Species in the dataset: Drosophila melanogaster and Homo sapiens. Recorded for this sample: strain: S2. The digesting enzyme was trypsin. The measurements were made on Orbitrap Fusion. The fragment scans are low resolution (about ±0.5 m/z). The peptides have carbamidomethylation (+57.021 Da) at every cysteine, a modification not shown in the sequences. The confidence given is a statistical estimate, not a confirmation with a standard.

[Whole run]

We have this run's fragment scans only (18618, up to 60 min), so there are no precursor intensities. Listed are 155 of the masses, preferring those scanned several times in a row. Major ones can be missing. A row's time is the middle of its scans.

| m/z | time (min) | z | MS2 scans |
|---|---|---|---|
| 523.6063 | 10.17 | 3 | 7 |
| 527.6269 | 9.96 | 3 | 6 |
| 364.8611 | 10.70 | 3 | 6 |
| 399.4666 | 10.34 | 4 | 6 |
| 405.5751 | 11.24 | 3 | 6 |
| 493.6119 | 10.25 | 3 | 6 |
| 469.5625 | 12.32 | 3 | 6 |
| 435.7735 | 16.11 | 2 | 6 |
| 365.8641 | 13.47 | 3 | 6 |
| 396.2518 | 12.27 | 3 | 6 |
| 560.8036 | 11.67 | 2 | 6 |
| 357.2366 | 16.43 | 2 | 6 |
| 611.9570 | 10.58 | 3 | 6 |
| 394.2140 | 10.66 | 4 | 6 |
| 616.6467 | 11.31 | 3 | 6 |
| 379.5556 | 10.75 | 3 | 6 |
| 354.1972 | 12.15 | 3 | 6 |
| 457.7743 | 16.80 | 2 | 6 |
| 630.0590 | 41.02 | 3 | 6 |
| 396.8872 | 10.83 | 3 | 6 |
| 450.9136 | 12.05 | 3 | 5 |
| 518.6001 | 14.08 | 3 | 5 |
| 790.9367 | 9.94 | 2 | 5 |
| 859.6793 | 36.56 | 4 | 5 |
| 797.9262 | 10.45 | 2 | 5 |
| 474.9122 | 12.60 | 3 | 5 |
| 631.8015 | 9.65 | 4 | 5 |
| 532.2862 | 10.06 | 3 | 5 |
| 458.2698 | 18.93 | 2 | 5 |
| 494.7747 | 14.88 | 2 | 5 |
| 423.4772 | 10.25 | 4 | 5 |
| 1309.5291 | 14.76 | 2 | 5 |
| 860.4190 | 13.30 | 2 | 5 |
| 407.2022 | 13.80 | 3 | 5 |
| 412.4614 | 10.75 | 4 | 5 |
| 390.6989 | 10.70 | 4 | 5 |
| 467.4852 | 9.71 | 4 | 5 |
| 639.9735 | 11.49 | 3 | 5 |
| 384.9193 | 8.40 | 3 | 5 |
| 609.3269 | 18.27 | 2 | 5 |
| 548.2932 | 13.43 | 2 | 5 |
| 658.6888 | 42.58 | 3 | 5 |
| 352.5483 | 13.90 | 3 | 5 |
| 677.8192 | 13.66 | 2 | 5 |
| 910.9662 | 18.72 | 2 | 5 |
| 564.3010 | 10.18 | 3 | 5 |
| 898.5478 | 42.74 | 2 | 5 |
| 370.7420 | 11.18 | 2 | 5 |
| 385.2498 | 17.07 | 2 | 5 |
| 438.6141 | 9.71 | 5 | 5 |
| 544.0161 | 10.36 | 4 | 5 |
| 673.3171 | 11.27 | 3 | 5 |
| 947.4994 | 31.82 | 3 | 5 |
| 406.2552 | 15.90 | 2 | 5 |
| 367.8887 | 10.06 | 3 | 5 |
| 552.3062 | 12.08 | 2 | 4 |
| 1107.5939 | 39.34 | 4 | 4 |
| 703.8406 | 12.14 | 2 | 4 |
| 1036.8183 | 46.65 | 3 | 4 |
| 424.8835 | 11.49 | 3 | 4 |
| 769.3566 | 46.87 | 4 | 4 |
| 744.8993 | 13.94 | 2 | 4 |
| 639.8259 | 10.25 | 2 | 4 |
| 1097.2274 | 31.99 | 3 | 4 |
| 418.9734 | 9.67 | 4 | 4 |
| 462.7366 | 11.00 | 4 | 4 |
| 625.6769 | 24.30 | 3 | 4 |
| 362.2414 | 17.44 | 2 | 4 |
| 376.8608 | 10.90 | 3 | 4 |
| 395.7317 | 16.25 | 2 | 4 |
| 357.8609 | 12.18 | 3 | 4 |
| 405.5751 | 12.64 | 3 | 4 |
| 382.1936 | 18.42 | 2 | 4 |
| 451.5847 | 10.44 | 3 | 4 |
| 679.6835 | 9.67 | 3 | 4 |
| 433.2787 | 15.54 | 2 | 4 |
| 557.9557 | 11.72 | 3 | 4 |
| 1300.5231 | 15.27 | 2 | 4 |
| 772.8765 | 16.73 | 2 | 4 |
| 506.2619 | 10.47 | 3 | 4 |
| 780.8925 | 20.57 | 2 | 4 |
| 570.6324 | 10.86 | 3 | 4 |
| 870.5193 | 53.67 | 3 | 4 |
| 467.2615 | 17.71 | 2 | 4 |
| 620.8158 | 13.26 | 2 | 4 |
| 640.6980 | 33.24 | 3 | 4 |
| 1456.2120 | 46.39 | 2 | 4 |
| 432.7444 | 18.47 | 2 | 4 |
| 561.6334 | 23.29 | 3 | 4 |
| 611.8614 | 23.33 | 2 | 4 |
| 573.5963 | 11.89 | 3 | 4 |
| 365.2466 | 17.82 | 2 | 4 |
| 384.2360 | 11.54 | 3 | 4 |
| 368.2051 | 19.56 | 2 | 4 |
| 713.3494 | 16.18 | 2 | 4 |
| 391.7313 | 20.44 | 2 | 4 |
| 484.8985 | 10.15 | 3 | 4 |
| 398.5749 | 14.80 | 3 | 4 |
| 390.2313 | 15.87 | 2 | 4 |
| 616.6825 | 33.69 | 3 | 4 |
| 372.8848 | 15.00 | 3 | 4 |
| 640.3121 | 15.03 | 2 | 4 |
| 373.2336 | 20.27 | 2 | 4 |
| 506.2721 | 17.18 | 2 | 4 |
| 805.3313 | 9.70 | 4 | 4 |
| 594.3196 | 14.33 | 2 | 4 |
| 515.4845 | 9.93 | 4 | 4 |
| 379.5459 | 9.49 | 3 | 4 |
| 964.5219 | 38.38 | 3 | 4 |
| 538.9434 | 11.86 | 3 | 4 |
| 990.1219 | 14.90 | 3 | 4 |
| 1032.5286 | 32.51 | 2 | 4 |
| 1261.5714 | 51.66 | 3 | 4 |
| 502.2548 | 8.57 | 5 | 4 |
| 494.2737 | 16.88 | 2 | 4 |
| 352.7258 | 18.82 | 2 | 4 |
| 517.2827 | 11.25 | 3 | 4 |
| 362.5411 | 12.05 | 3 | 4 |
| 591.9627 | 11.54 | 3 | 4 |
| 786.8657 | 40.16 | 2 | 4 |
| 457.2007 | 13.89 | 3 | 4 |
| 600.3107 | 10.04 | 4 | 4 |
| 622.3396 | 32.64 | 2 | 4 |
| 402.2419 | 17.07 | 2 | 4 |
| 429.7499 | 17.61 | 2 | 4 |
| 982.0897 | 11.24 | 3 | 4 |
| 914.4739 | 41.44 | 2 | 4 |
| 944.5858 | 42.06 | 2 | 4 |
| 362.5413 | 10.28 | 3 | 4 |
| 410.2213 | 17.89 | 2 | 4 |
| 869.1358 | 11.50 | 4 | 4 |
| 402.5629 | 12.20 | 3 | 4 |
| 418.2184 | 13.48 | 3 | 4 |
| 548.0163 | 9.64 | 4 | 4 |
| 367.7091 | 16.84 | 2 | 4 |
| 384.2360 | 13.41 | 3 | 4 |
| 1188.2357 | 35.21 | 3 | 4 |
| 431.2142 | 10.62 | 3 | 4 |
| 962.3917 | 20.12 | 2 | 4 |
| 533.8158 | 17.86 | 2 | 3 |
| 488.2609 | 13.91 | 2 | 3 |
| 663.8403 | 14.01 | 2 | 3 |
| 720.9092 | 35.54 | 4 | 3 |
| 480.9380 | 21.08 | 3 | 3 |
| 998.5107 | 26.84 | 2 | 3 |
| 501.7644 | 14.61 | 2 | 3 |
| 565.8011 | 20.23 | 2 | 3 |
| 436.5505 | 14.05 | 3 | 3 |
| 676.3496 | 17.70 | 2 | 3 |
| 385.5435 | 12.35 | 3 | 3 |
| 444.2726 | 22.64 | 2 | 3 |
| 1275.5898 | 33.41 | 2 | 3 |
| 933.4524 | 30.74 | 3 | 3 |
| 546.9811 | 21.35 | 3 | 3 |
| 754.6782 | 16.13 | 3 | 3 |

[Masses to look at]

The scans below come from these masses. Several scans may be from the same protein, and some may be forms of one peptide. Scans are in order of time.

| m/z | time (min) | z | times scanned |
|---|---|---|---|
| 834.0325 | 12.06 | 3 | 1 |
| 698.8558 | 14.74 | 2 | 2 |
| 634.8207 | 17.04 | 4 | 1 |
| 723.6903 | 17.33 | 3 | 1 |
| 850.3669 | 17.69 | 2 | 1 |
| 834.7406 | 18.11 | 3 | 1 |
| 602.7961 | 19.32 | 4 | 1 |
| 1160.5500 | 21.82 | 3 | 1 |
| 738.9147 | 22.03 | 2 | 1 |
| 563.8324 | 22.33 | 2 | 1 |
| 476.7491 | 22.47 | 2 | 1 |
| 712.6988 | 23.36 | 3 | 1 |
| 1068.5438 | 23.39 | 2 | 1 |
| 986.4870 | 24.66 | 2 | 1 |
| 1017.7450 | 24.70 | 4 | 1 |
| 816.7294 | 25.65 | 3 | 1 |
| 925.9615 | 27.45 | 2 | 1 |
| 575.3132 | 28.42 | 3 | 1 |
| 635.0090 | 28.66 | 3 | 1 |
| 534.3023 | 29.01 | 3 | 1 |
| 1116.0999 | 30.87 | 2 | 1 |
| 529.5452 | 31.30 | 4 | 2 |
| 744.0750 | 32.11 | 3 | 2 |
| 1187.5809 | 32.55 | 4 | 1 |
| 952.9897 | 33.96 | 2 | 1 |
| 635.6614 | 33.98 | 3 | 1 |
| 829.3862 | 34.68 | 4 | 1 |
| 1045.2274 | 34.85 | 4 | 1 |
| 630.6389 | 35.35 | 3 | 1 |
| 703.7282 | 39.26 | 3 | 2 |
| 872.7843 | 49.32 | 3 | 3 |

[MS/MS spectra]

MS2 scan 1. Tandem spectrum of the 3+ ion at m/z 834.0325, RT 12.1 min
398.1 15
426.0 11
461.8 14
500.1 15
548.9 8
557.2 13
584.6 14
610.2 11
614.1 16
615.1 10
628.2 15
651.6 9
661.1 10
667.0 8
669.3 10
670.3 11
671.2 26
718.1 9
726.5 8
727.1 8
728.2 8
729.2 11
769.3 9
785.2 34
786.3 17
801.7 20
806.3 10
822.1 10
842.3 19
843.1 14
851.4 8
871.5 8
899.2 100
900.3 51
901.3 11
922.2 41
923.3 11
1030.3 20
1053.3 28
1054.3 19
Peak labels:
mz,ion
398.1,b4
426.0,b11 2+ or y5-NH3
461.8,b12 2+
500.1,y6
557.2,y7
584.6,b14 2+
614.1,y8
628.2,b15 2+
667.0,y17 2+
671.2,y9
728.2,y10
785.2,y11
786.3,y11 13C
801.7,b18 2+
842.3,y12
851.4,b11
899.2,y13
900.3,y13 13C
922.2,b12
923.3,b12 13C
1030.3,y14
1053.3,b13
1054.3,b13 13C
Likeliest peptide: SGPRPGGGAGGAMN(+0.98)STNMGGGGGGGGGGGPR
Estimated probability: 65%
Could also be: SGPRPGGGAGGAMNSTN(+0.98)MGGGGGGGGGGGPR (confidence 20%)
The doubt is over which residue is modified.
Protein: Protein no-on-transient A (nonA, Q04047)

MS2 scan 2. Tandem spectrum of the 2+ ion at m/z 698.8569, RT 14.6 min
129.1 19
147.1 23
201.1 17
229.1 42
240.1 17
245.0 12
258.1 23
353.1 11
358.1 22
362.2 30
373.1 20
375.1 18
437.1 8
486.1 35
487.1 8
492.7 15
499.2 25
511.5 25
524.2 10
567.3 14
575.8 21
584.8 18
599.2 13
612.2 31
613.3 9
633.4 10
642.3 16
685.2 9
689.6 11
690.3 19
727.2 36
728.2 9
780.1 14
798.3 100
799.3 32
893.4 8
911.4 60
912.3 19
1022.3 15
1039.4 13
Peak labels:
mz,ion
147.1,y1
201.1,a2
229.1,b2
258.1,y2-NH3
358.1,b3
362.2,y3
486.1,b4
487.1,b4 13C
499.2,y4
584.8,y10 2+
599.2,b5
612.2,y5
613.3,y5 13C
642.3,y11 2+ or a6
689.6,p-H2O 2+
727.2,y6
728.2,y6 13C
798.3,y7
799.3,y7 13C
893.4,y8-H2O
911.4,y8
912.3,y8 13C
1022.3,y9-NH3
1039.4,y9
Likeliest peptide: LDEQLADLHSQK
Estimated probability: 99%
Could also be: none close
Protein: LD41464p (Dmel\CG17002, Q7JQT8)

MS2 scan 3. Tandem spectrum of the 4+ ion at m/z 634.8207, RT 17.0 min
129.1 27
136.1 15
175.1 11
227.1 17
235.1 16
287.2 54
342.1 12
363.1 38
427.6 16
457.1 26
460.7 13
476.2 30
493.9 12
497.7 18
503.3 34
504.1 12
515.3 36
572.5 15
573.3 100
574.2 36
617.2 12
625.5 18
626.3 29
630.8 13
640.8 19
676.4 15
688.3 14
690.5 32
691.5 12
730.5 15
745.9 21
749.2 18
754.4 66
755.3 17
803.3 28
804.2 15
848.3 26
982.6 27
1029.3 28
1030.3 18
Peak labels:
mz,ion
136.1,imm(Y)
175.1,y1
227.1,b2-NH3
287.2,y5 2+
363.1,y3
427.6,b10 3+
460.7,b11 3+
476.2,y4
503.3,b12 3+
515.3,y9 2+
572.5,b9 2+
573.3,y5
574.2,y5 13C
617.2,b15 3+
640.8,b10 2+
688.3,y6
690.5,b11 2+
754.4,b12 2+
803.3,y7
804.2,y7 13C
982.6,b16 2+
1029.3,y9
1030.3,y9 13C
Likeliest peptide: KDKFPNYLHHVQPEDDPLSTR
Estimated probability: 99%
Could also be: none close
Protein: RNA-binding protein spenito (nito, Q7KMJ6)

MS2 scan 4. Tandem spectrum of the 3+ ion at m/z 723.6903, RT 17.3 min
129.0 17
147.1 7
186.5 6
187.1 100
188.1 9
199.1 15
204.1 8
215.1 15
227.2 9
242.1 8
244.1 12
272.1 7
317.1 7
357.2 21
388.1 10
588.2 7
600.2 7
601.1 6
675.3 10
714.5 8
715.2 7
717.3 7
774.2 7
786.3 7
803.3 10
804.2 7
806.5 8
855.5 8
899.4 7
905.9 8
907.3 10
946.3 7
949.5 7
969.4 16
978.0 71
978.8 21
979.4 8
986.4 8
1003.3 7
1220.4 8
Peak labels:
mz,ion
129.0,y1-H2O
147.1,y1
187.1,a2
204.1,y2
215.1,b2
244.1,a3
272.1,b3
317.1,y3
388.1,y4
588.2,y6
675.3,y7
855.5,y15 2+
905.9,y16 2+
949.5,y17 2+
969.4,y18-NH3 2+ or y18-H2O 2+
978.0,y18 2+
Likeliest peptide: TIGSTCETCKQEVSSIALGK
Estimated probability: 99%
Could also be: none close
Protein: Without children, isoform B (woc, A8JRE3)

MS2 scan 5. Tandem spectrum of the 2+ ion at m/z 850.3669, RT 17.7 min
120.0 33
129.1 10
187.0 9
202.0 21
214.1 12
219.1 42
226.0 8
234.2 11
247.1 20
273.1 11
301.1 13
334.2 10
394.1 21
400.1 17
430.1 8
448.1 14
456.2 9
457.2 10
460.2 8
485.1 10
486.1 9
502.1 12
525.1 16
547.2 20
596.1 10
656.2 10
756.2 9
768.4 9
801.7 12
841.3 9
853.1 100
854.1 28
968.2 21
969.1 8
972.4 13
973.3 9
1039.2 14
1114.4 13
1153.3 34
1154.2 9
Peak labels:
mz,ion
219.1,a2
247.1,b2
334.2,b3
394.1,y3
430.1,b4-H2O
448.1,b4
485.1,y8 2+
525.1,y4
547.2,b5
596.1,y5
756.2,y6
841.3,p-H2O 2+
853.1,y7
854.1,y7 13C
968.2,y8
969.1,y8 13C
1039.2,y9
1153.3,y10
1154.2,y10 13C
Likeliest peptide: FVSNVNADPCAMCSK
Estimated probability: 99%
Could also be: none close
Protein: Without children, isoform B (woc, A8JRE3)

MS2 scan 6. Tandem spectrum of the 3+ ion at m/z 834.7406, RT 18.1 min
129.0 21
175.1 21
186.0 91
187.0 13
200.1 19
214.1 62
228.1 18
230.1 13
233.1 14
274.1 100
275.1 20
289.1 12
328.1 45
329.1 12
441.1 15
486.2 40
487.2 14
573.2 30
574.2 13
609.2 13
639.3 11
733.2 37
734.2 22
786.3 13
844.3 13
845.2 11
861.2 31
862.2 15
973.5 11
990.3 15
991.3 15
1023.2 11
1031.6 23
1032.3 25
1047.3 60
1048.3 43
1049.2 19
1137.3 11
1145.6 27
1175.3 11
Peak labels:
mz,ion
175.1,y1
186.0,a2
214.1,b2
274.1,y2
328.1,b3
441.1,b4
486.2,y4
487.2,y4 13C
573.2,y5
574.2,y5 13C
639.3,y11 2+
733.2,y6
734.2,y6 13C
786.3,y14-H2O 2+
844.3,y7-NH3 or y15 2+
861.2,y7
862.2,y7 13C
990.3,y8
1031.6,y18 2+
1047.3,y9
1048.3,y9 13C
1175.3,y10
Likeliest peptide: NVNISCKPLTVTQGEQCSPDVR
Estimated probability: 99%
Could also be: none close
Protein: Without children, isoform B (woc, A8JRE3)

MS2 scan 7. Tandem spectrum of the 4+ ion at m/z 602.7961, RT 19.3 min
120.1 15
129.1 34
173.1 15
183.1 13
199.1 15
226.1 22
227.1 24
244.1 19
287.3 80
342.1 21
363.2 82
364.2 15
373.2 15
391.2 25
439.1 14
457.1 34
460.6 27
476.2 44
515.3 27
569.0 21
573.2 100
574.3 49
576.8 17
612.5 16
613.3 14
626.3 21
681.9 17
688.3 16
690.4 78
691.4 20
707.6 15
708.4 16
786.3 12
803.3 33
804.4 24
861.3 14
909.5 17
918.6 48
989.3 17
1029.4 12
Compared with scan 3, the neutral mass is about 128.10 Da lighter. Recurring here: that scan's y3, y4, y5, y5 2+, y6, y7, y9 and y9 2+. Moved by the same mass, divided by the ion's charge: scan 3's b10 2+ to 576.8 (b9 2+ here), b11 2+ to 626.3 (b10 2+ here), b12 2+ to 690.4 (b11 2+ here), b12 3+ to 460.6 (b11 3+ here), b16 2+ to 918.6 (b15 2+ here).
Peak labels:
mz,ion
120.1,imm(F)
226.1,b2-H2O
227.1,b2-NH3
244.1,b2
287.3,y5 2+
363.2,y3
364.2,y3 13C
373.2,b3-H2O
391.2,b3
460.6,b11 3+
476.2,y4
515.3,y9 2+
573.2,y5
574.3,y5 13C
576.8,b9 2+
626.3,b10 2+
688.3,y6
690.4,b11 2+
786.3,y7-NH3
803.3,y7
861.3,b14 2+ or b7-NH3
909.5,b15-H2O 2+
918.6,b15 2+
1029.4,y9
Likeliest peptide: DKFPNYLHHVQPEDDPLSTR
Estimated probability: 99%
Could also be: none close
Protein: RNA-binding protein spenito (nito, Q7KMJ6)

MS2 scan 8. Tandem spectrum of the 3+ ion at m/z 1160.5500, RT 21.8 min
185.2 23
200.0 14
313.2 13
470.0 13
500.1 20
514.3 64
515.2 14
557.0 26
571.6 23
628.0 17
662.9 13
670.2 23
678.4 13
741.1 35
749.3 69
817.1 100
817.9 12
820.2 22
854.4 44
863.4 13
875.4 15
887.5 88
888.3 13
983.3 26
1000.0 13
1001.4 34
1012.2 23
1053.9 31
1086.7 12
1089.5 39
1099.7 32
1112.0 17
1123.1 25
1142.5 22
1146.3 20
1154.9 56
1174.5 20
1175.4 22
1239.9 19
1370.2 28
Peak labels:
mz,ion
185.2,b2
514.3,y9 2+
670.2,b7
741.1,b8
817.1,y14 2+
854.4,b9
983.3,b10-H2O or y27 3+
1001.4,b10
1012.2,y28 3+
1053.9,y19 2+
1089.5,y20 2+
1112.0,b22 2+
1123.1,y32 3+
1142.5,y10
1146.3,y21 2+
1154.9,p-H2O 3+
1174.5,y22 2+
1239.9,y23 2+
1370.2,y25 2+
Likeliest peptide: IASSSSHAIFMGLAGSTNDTNCDDASVQTRPLR
Estimated probability: 90%
Could also be: none close
Protein: RNA-binding protein spenito (nito, Q7KMJ6)

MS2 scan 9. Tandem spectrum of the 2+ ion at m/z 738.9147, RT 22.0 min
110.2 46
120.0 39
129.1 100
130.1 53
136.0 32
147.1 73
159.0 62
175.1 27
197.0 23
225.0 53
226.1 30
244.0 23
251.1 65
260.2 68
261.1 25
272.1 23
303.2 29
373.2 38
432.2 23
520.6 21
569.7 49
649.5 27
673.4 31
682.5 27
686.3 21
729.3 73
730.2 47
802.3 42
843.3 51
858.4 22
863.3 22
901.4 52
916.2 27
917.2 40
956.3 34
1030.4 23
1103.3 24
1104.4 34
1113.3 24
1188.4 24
Peak labels:
mz,ion
129.1,y1-H2O
147.1,y1
159.0,imm(W)
260.2,y2
272.1,b2-NH3
373.2,y3
432.2,b7 2+
863.3,b7
901.4,y8
1104.4,b10
1188.4,y11
Likeliest peptide: KCSTVWTGALILK
Estimated probability: 99%
Could also be: none close
Protein: RNA-binding protein spenito (nito, Q7KMJ6)

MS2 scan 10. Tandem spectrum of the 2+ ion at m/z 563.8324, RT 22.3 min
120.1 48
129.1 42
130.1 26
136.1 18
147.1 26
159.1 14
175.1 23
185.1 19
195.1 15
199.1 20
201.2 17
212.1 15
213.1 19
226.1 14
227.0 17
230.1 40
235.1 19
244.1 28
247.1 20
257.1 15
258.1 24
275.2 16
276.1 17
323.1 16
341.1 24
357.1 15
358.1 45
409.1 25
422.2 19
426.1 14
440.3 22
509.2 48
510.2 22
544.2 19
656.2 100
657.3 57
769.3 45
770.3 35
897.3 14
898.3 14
Peak labels:
mz,ion
129.1,y1-H2O
147.1,y1
212.1,b2-H2O
213.1,b2-NH3
226.1,y2-H2O
227.0,y2-NH3
230.1,b2
244.1,y2
341.1,b3-H2O or y3-NH3
358.1,y3
Likeliest peptide: TKEKPKGNPK
Estimated probability: 80%
Could also be: none close

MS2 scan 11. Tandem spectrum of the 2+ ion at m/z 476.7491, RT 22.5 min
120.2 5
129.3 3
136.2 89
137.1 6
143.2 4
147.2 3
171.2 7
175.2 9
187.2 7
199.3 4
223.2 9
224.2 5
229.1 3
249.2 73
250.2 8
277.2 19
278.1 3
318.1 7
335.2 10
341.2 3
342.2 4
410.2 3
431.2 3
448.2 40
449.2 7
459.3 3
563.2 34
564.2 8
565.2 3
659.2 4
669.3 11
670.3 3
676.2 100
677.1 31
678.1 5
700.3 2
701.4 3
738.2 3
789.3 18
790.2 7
Peak labels:
mz,ion
175.2,y1
249.2,a2
277.2,b2
318.1,y2-NH3
335.2,y2
431.2,y3-NH3
448.2,y3
449.2,y3 13C
563.2,y4
564.2,y4 13C
659.2,y5-NH3
676.2,y5
677.1,y5 13C
789.3,y6
790.2,y6 13C
Likeliest peptide: YLLDLCR
Estimated probability: 99%
Could also be: none close
Protein: Regulatory protein zeste (apt-RB, D3DMD0)

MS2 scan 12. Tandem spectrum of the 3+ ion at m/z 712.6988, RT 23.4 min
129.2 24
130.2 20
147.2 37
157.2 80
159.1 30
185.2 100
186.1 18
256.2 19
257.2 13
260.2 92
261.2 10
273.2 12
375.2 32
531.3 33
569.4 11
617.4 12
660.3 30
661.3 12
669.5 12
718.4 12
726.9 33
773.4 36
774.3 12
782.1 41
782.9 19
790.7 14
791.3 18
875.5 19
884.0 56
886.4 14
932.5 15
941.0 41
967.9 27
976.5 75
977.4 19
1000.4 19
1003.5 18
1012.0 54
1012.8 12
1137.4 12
Peak labels:
mz,ion
147.2,y1
157.2,a2
159.1,imm(W)
185.2,b2
256.2,b3
260.2,y2
375.2,y3
531.3,y5
660.3,y6
661.3,y6 13C
726.9,y13 2+
773.4,y7
774.3,y7 13C
782.1,y14-H2O 2+
791.3,y14 2+
884.0,y15 2+
886.4,y8
941.0,y16 2+
976.5,y17 2+
1012.0,y18 2+
Likeliest peptide: IAANWQNSNHNLLEGVDIK
Estimated probability: 99%
Could also be: none close
Protein: Regulatory protein zeste (apt-RB, D3DMD0)

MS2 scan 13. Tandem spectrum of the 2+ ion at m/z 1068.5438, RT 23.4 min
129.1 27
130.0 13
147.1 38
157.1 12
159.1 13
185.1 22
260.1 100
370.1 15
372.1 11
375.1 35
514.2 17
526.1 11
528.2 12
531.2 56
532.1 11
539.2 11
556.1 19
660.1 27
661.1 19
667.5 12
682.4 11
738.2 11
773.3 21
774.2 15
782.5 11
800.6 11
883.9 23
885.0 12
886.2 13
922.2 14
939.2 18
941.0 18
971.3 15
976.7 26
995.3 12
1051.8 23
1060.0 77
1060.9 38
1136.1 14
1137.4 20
The same neutral mass as scan 12, at another charge and at about the same time. Recurring here: that scan's y3, y5, y6, y7, y8, y15 2+, y16 2+ and y17 2+.
Peak labels:
mz,ion
129.1,y1-H2O
147.1,y1
157.1,a2
159.1,imm(W)
185.1,b2
260.1,y2
370.1,b4
375.1,y3
514.2,y5-NH3
528.2,a5
531.2,y5
532.1,y5 13C
539.2,b5-NH3
556.1,b5
660.1,y6
682.4,b12 2+
773.3,y7
883.9,y15 2+
886.2,y8
941.0,y16 2+
971.3,a9
976.7,y17 2+
1137.4,y10
Likeliest peptide: IAANWQNSNHNLLEGVDIK
Estimated probability: 99%
Could also be: none close
Protein: Regulatory protein zeste (apt-RB, D3DMD0)

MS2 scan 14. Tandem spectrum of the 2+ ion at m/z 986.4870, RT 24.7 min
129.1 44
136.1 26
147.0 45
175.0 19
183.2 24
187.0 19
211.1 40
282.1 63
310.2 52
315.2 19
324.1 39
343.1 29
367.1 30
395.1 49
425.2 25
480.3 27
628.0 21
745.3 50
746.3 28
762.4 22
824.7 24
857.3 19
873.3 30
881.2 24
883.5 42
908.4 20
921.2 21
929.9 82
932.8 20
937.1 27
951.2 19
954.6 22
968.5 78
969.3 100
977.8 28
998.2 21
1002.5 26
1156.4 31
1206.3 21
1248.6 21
Peak labels:
mz,ion
129.1,y1-H2O
136.1,imm(Y)
147.0,y1
183.2,a2
211.1,b2
310.2,y2
324.1,b3
395.1,b4
425.2,y3
480.3,a5
824.7,y13 2+
873.3,y6
881.2,y14 2+
929.9,y15 2+
1002.5,y7
Likeliest peptide: IPLALEEGFEYREDYK
Estimated probability: 99%
Could also be: none close
Protein: Regulatory protein zeste (apt-RB, D3DMD0)

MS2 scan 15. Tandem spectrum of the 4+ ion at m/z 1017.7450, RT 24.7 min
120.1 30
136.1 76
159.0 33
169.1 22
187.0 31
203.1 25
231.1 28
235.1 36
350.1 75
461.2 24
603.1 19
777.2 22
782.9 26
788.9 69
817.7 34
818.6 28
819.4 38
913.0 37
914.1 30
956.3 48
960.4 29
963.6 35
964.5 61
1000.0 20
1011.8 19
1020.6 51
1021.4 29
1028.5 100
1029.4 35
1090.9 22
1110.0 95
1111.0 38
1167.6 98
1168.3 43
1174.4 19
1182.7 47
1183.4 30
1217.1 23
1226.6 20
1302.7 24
Peak labels:
mz,ion
120.1,imm(F)
203.1,a2
231.1,b2
461.2,y4
782.9,y22-H2O 3+
788.9,y22 3+
817.7,y23 3+
913.0,y17 2+
963.6,y18 2+
1011.8,y19-H2O 2+
1020.6,y19 2+
1090.9,y30 3+
1110.0,y31 3+
1182.7,y22 2+
1226.6,y23 2+
Likeliest peptide: TEPVGEEGPMSLDFQSPNLNTSTPNPNKRPGSLDLNSK
Estimated probability: 90%
Could also be: none close
Protein: Transcription factor Jra (Jra, P18289)

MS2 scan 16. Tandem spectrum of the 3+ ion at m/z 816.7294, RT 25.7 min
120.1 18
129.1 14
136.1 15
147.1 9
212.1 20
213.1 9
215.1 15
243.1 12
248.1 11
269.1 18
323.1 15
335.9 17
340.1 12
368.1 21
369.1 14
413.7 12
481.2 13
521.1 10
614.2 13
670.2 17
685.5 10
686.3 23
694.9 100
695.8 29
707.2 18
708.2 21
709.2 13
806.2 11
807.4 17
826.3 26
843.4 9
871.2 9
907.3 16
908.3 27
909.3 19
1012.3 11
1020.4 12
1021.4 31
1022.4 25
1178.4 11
Peak labels:
mz,ion
120.1,imm(F)
269.1,b2
413.7,y7 2+
614.2,y5 or b5
826.3,y7
908.3,y8-NH3
909.3,y8-NH3 13C
1012.3,y9
Likeliest peptide: HMFVVLDCSESMSVPDLKPTR
Estimated probability: 60%
Could also be: none close
Protein: General transcription factor IIH subunit (Ssl1, Q9VNP8), if the peptide is right

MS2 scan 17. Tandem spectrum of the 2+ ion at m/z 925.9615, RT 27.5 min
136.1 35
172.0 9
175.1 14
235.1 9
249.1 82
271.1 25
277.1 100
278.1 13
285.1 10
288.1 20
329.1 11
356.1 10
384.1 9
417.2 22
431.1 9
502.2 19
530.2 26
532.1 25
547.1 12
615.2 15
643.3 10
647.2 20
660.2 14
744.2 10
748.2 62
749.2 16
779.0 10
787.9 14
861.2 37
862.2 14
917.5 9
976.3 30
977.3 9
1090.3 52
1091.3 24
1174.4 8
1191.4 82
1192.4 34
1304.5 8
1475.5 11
Peak labels:
mz,ion
136.1,imm(Y)
175.1,y1
249.1,a2
271.1,y2-NH3
277.1,b2
288.1,y2
417.2,y3
530.2,b5-NH3
532.1,y4
547.1,b5
643.3,b6-NH3
647.2,y5
660.2,b6
744.2,b7-NH3
748.2,y6
749.2,y6 13C
779.0,y14-H2O 2+
787.9,y14 2+
861.2,y7
862.2,y7 13C
976.3,y8
977.3,y8 13C
1090.3,y9
1091.3,y9 13C
1174.4,y10-NH3
1191.4,y10
1192.4,y10 13C
1304.5,y11
1475.5,y13
Likeliest peptide: LYVGNLTNDITDDELR
Estimated probability: 99%
Could also be: none close
Protein: Protein no-on-transient A (nonA, Q04047)

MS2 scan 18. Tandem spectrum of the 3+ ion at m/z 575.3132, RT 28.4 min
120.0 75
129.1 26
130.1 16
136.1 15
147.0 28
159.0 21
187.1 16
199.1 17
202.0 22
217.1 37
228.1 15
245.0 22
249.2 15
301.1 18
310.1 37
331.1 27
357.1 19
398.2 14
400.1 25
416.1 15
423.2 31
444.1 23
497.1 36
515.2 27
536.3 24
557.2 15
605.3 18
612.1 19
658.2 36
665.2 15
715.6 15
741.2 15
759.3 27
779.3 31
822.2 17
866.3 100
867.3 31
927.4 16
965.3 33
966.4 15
Peak labels:
mz,ion
120.0,imm(F)
129.1,y1-H2O
136.1,imm(Y)
147.0,y1
159.0,a2
187.1,b2
301.1,b3
310.1,y2
423.2,y3
497.1,b5-H2O
515.2,b5
536.3,y4
557.2,y9 2+
605.3,y10 2+
612.1,b6
665.2,y5
759.3,b7
779.3,y6
866.3,y7
867.3,y7 13C
927.4,b9-H2O
965.3,y8
966.4,y8 13C
Likeliest peptide: VSNLTPFVSNELLYK
Estimated probability: 99%
Could also be: none close
Protein: Protein no-on-transient A (nonA, Q04047)

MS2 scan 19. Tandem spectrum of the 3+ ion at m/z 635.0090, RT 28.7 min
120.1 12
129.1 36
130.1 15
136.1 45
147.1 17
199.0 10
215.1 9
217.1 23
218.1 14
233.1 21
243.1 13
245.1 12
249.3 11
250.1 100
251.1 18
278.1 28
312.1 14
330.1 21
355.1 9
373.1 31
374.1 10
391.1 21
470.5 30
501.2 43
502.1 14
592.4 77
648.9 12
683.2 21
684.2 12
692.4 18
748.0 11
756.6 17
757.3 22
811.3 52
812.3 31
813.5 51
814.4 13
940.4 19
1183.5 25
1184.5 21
Peak labels:
mz,ion
120.1,imm(F)
136.1,imm(Y)
147.1,y1
218.1,y2
250.1,a2
278.1,b2
373.1,b3-H2O
374.1,b3-H2O 13C
391.1,b3
470.5,y8 2+
501.2,y4
592.4,y10 2+
648.9,y11 2+
692.4,y12 2+
748.0,y13-H2O 2+
757.3,y13 2+
811.3,y7
812.3,y7 13C
813.5,y14 2+
1183.5,y10
1184.5,y10 13C
Likeliest peptide: NYLESLPFKPNVPWAK
Estimated probability: 99%
Could also be: none close
Protein: Mitogen-activated protein kinase ERK-A (rl, P40417)

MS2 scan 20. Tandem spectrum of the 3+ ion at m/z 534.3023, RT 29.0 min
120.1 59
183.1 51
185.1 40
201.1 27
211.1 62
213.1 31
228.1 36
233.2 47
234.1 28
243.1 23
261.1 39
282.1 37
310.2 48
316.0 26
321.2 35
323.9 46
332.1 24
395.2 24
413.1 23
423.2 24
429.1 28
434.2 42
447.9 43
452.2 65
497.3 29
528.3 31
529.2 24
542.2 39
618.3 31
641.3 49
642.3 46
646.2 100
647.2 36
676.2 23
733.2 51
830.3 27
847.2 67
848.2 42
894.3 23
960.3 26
Peak labels:
mz,ion
120.1,imm(F)
233.2,a2
243.1,b2-H2O
261.1,b2
321.2,y3
332.1,b3
429.1,b4
434.2,y4
528.3,p-H2O 3+
542.2,b5
641.3,b6
646.2,y6
647.2,y6 13C
733.2,y7
830.3,y8-NH3
847.2,y8
848.2,y8 13C
960.3,y9
Likeliest peptide: IFAPLVINSPDLSSK
Estimated probability: 99%
Could also be: none close
Protein: Transcription factor Jra (Jra, P18289)

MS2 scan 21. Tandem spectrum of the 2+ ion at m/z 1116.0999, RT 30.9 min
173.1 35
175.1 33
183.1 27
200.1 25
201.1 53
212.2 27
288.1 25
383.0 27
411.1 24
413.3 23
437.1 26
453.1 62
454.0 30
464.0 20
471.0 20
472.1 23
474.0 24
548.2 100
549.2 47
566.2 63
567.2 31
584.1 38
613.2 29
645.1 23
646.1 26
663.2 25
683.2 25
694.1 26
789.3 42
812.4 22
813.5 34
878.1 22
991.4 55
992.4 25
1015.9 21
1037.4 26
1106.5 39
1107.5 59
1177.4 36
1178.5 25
Peak labels:
mz,ion
173.1,a2
175.1,y1
183.1,b2-H2O
201.1,b2
288.1,y2
383.0,b4-NH3
453.1,b5-H2O
471.0,b5
548.2,y4
549.2,y4 13C
566.2,b6-H2O
567.2,b6-H2O 13C
584.1,b6
683.2,b7
789.3,y6
812.4,b8
991.4,y8
992.4,y8 13C
1015.9,y18 2+
1037.4,b10-NH3
1106.5,y9
1177.4,y10
1178.5,y10 13C
Likeliest peptide: SIAQALVELEAN(+0.98)SDLKPYLR
Estimated probability: 95%
Could also be: none close
Protein: Small ribosomal subunit protein eS7 (RpS7, Q9VA91)

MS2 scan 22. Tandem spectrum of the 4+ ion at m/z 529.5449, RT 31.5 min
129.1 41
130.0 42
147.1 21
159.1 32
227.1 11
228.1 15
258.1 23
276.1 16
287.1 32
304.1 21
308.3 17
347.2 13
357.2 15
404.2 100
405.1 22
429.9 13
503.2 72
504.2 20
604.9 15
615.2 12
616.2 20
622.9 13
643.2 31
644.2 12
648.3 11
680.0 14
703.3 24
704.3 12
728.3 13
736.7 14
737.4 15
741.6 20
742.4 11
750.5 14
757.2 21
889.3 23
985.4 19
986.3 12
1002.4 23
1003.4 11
Peak labels:
mz,ion
129.1,y1-H2O
147.1,y1
159.1,imm(W)
258.1,y2-H2O
276.1,y2
287.1,b2-NH3
304.1,b2
347.2,y3
404.2,y4
405.1,y4 13C
503.2,y5
504.2,y5 13C
604.9,b10-H2O 2+ or y16 3+
615.2,a5
616.2,y6
643.2,b5
644.2,b5 13C
680.0,y12 2+
703.3,y7
704.3,y7 13C
736.7,y13 2+
750.5,b12 2+
757.2,b6
889.3,y8
985.4,b8
986.3,b8 13C
1002.4,y9
1003.4,y9 13C
Likeliest peptide: FRPEINLDKLWSLVGAEK
Estimated probability: 99%
Could also be: none close
Protein: Large ribosomal subunit protein uL15 (RpL27A, P41092)

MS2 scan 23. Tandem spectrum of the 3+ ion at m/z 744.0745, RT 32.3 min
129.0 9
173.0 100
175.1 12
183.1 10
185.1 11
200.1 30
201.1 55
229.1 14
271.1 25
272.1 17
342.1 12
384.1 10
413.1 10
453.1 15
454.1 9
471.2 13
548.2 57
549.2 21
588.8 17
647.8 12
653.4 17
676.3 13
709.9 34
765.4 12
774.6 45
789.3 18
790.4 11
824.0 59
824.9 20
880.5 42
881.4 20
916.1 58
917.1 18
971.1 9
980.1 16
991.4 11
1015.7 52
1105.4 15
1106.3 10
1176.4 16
Relative to scan 21, the neutral mass is about 0.98 Da lighter. Shared peaks include that scan's b2, b5, y1, y4, y6, y8 and y18 2+.
Peak labels:
mz,ion
173.0,a2
175.1,y1
183.1,b2-H2O
201.1,b2
271.1,y2-NH3
342.1,b7 2+
453.1,b5-H2O or y7 2+
471.2,b5
548.2,y4
549.2,y4 13C
588.8,y10 2+
653.4,y11 2+
676.3,y5
709.9,y12 2+
765.4,y13-H2O 2+
774.6,y13 2+
789.3,y6
790.4,y6 13C
824.0,y14 2+
880.5,y15 2+
916.1,y16 2+
971.1,y17-H2O 2+
980.1,y17 2+
991.4,y8
1015.7,y18 2+
1105.4,y9
1106.3,y9 13C
1176.4,y10
Likeliest peptide: SIAQALVELEANSDLKPYLR
Estimated probability: 99%
Could also be: none close
Protein: Small ribosomal subunit protein eS7 (RpS7, Q9VA91)

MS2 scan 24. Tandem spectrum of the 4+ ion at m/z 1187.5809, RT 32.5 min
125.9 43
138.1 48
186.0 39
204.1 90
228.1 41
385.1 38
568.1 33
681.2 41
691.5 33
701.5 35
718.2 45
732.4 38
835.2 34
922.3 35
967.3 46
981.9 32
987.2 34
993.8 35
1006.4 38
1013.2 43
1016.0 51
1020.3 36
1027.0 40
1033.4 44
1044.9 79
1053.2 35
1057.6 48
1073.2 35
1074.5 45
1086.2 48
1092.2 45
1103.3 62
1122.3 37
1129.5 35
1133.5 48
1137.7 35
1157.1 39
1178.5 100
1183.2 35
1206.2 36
Peak labels: no ion series assigned
Likeliest peptide: no peptide assigned

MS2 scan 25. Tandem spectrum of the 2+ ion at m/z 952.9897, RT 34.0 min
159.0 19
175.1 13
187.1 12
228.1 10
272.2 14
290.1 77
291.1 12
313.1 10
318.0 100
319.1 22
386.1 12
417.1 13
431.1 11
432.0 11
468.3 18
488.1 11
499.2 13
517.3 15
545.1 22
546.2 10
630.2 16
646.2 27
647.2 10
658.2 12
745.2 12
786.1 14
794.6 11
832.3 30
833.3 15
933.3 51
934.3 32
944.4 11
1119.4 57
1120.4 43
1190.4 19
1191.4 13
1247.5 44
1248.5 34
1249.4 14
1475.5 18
Peak labels:
mz,ion
159.0,imm(W)
175.1,y1
290.1,a2
318.0,b2
417.1,y3
431.1,b3
488.1,b4
545.1,b5 or y4
630.2,a6
646.2,y5
647.2,y5 13C
658.2,b6
745.2,y6
794.6,y15 2+
832.3,y7
833.3,y7 13C
933.3,y8
934.3,y8 13C
1119.4,y9
1120.4,y9 13C
1190.4,y10
1191.4,y10 13C
1247.5,y11
1248.5,y11 13C
Likeliest peptide: MWIGGLGAWTSVTQLER
Estimated probability: 99%
Could also be: none close
Protein: RNA-binding protein spenito (nito, Q7KMJ6)

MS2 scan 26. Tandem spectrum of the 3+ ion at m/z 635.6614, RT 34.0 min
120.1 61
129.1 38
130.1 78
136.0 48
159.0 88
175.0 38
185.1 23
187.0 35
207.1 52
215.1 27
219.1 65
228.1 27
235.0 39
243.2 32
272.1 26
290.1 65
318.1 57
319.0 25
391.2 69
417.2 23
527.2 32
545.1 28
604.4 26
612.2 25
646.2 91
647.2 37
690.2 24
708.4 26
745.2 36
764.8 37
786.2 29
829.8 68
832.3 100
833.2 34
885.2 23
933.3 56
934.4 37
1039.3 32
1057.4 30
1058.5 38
Same neutral mass as scan 25, at another charge and at about the same time. Recurring here: that scan's b2, y1, y3, y5, y6, y7 and y8.
Peak labels:
mz,ion
159.0,imm(W)
175.0,y1
290.1,a2
318.1,b2
417.2,y3
545.1,b5 or y4
646.2,y5
647.2,y5 13C
745.2,y6
786.2,b8
832.3,y7
833.2,y7 13C
933.3,y8
934.4,y8 13C
Likeliest peptide: MWIGGLGAWTSVTQLER
Estimated probability: 99%
Could also be: none close
Protein: RNA-binding protein spenito (nito, Q7KMJ6)

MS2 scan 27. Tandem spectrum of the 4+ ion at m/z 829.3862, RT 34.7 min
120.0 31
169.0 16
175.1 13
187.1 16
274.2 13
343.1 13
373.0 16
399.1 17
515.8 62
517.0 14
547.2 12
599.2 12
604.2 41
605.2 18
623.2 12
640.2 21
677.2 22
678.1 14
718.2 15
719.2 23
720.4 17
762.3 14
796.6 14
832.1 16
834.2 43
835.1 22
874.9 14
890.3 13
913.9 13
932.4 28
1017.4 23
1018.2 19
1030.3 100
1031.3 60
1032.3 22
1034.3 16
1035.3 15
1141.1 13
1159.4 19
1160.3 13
Peak labels:
mz,ion
120.0,imm(F)
175.1,y1
274.2,y5 2+
399.1,b4
515.8,y10 2+
547.2,y5
599.2,b6
604.2,y6
605.2,y6 13C
719.2,y7
762.3,b7
834.2,y8
835.1,y8 13C
890.3,b9
1030.3,y10
1031.3,y10 13C
1159.4,y11
1160.3,y11 13C
Likeliest peptide: LGLDSLYAGCTEVTGEEFNVEPVDDGPGAFR
Estimated probability: 90%
Could also be: none close
Protein: Large ribosomal subunit protein uL18 (RpL5, Q9W5R8)

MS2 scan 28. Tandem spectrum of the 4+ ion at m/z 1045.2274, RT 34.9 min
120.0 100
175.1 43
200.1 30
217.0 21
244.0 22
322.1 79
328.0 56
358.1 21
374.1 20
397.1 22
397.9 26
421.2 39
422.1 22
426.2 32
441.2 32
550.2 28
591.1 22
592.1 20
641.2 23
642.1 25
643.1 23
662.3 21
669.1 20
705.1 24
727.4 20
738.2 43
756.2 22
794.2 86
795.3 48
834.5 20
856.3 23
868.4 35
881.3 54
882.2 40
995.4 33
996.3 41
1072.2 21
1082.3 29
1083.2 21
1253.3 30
Peak labels:
mz,ion
120.0,imm(F)
175.1,y1
200.1,b2
322.1,y2
328.0,b3
397.9,y6 2+
421.2,y3
441.2,b4
550.2,y4
642.1,b6
727.4,a7 or y13-H2O 2+
738.2,b7-NH3
794.2,y6
795.3,y6 13C
868.4,b8
881.3,y7
995.4,y8
1072.2,b22 2+
1082.3,y9
1083.2,y9 13C
1253.3,y11
Likeliest peptide: AQQLNSLLDQQEGFGGGGGGNNSTFDNFAGNSNSPFEVFR
Estimated probability: 90%
Could also be: none close
Protein: Protein no-on-transient A (nonA, Q04047)

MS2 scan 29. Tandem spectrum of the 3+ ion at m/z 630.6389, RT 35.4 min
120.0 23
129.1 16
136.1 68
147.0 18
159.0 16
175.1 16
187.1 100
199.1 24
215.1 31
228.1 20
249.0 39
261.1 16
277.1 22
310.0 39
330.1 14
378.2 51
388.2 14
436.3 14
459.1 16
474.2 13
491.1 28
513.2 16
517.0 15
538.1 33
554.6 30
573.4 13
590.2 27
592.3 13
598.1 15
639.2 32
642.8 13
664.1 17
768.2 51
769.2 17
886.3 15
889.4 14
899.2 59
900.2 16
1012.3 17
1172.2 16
Peak labels:
mz,ion
129.1,y1-H2O
136.1,imm(Y)
147.0,y1
187.1,a2
215.1,b2
310.0,y2
378.2,b3
491.1,b4
538.1,y4
590.2,b5
639.2,y5
768.2,y6
769.2,y6 13C
899.2,y7
900.2,y7 13C
1012.3,y8
1172.2,y9
Likeliest peptide: DVYIVQCLMETDLYK
Estimated probability: 99%
Could also be: none close
Protein: Mitogen-activated protein kinase ERK-A (rl, P40417)

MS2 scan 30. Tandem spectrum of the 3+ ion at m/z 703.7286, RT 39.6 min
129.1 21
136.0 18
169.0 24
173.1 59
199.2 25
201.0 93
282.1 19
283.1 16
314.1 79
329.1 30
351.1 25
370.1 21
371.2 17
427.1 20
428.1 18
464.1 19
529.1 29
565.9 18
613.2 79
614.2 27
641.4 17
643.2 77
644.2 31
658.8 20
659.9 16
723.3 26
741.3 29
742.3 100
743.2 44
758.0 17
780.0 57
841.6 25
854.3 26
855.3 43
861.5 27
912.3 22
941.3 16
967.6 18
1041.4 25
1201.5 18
Peak labels:
mz,ion
173.1,a2
201.0,b2
314.1,b3
329.1,y3
427.1,b4
464.1,y9 2+
529.1,y5
643.2,y6
644.2,y6 13C
742.3,y7
743.2,y7 13C
758.0,y14 2+
855.3,y8
1041.4,y10
1201.5,y11
Likeliest peptide: SILLPALSLCDAIVNSLGPR
Estimated probability: 99%
Could also be: none close
Protein: Nuclear pore complex protein Nup205 (Nup205, Q8IQV9)

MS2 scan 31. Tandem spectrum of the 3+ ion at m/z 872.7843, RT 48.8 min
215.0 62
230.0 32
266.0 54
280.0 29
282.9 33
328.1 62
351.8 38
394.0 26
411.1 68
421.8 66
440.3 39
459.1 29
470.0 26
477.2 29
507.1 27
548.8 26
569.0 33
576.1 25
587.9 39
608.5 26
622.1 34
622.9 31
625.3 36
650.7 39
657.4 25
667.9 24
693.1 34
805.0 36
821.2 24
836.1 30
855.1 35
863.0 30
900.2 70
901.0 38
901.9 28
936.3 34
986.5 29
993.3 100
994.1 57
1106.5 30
Peak labels: no ion series assigned
Likeliest peptide: unidentified

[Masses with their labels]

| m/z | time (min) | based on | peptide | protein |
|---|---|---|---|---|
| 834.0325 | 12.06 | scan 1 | SGPRPGGGAGGAMN(+0.98)STNMGGGGGGGGGGGPR (site uncertain) | nonA |
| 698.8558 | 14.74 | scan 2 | LDEQLADLHSQK | LD41464p (Q7JQT8) |
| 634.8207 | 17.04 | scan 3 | KDKFPNYLHHVQPEDDPLSTR | nito |
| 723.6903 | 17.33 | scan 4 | TIGSTCETCKQEVSSIALGK | woc |
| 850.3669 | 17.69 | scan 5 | FVSNVNADPCAMCSK | woc |
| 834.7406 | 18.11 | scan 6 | NVNISCKPLTVTQGEQCSPDVR | woc |
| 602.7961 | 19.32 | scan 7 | DKFPNYLHHVQPEDDPLSTR | nito |
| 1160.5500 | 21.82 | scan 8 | IASSSSHAIFMGLAGSTNDTNCDDASVQTRPLR | nito |
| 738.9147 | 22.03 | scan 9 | KCSTVWTGALILK | nito |
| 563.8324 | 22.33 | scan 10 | TKEKPKGNPK (uncertain) | - |
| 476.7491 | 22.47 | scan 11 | YLLDLCR | apt-RB |
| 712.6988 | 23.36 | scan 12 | IAANWQNSNHNLLEGVDIK | apt-RB |
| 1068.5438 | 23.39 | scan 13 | IAANWQNSNHNLLEGVDIK | apt-RB |
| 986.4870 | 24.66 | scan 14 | IPLALEEGFEYREDYK | apt-RB |
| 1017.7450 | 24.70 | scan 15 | TEPVGEEGPMSLDFQSPNLNTSTPNPNKRPGSLDLNSK | Jra |
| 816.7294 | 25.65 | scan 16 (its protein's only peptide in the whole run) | HMFVVLDCSESMSVPDLKPTR (uncertain) | Ssl1, if the peptide is right (rests on one peptide) |
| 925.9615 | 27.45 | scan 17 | LYVGNLTNDITDDELR | nonA |
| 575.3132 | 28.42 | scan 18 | VSNLTPFVSNELLYK | nonA |
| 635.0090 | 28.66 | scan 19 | NYLESLPFKPNVPWAK | rl |
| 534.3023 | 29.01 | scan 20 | IFAPLVINSPDLSSK | Jra |
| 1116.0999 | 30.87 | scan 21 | SIAQALVELEAN(+0.98)SDLKPYLR | RpS7 |
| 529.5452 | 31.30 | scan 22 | FRPEINLDKLWSLVGAEK | RpL27A |
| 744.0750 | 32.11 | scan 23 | SIAQALVELEANSDLKPYLR | RpS7 |
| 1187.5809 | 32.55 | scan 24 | unknown | - |
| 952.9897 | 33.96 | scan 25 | MWIGGLGAWTSVTQLER | nito |
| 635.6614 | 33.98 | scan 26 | MWIGGLGAWTSVTQLER | nito |
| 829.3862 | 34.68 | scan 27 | LGLDSLYAGCTEVTGEEFNVEPVDDGPGAFR | RpL5 |
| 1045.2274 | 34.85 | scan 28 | AQQLNSLLDQQEGFGGGGGGNNSTFDNFAGNSNSPFEVFR | nonA |
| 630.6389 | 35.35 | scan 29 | DVYIVQCLMETDLYK | rl |
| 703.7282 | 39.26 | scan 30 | SILLPALSLCDAIVNSLGPR | Nup205 |
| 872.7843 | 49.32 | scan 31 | unknown | - |

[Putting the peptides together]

- Scans 1, 17, 18 and 28: 4 peptides of Protein no-on-transient A (nonA, Q04047). These scans cover residues 236-266, 304-319, 380-394 and 607-646 of its 700 residues.
- Scans 3, 7, 8, 9, 25 and 26: 5 peptides of RNA-binding protein spenito (nito, Q7KMJ6). These scans cover residues 294-314, 397-413, 630-642 and 693-725 of its 793 residues.
- Scans 4, 5 and 6: 3 peptides of Without children, isoform B (woc, A8JRE3). These scans cover residues 679-698, 810-824 and 1129-1150 of its 1703 residues.
- Scans 11, 12, 13 and 14: 3 peptides of Regulatory protein zeste (apt-RB, D3DMD0). These scans cover residues 57-75, 106-112 and 221-236 of its 523 residues.
- Scans 15 and 20: 2 peptides of Transcription factor Jra (Jra, P18289). These scans cover residues 30-67 and 74-88 of its 289 residues.
- Scans 19 and 29: 2 peptides of Mitogen-activated protein kinase ERK-A (rl, P40417). These scans cover residues 113-127 and 275-290 of its 376 residues.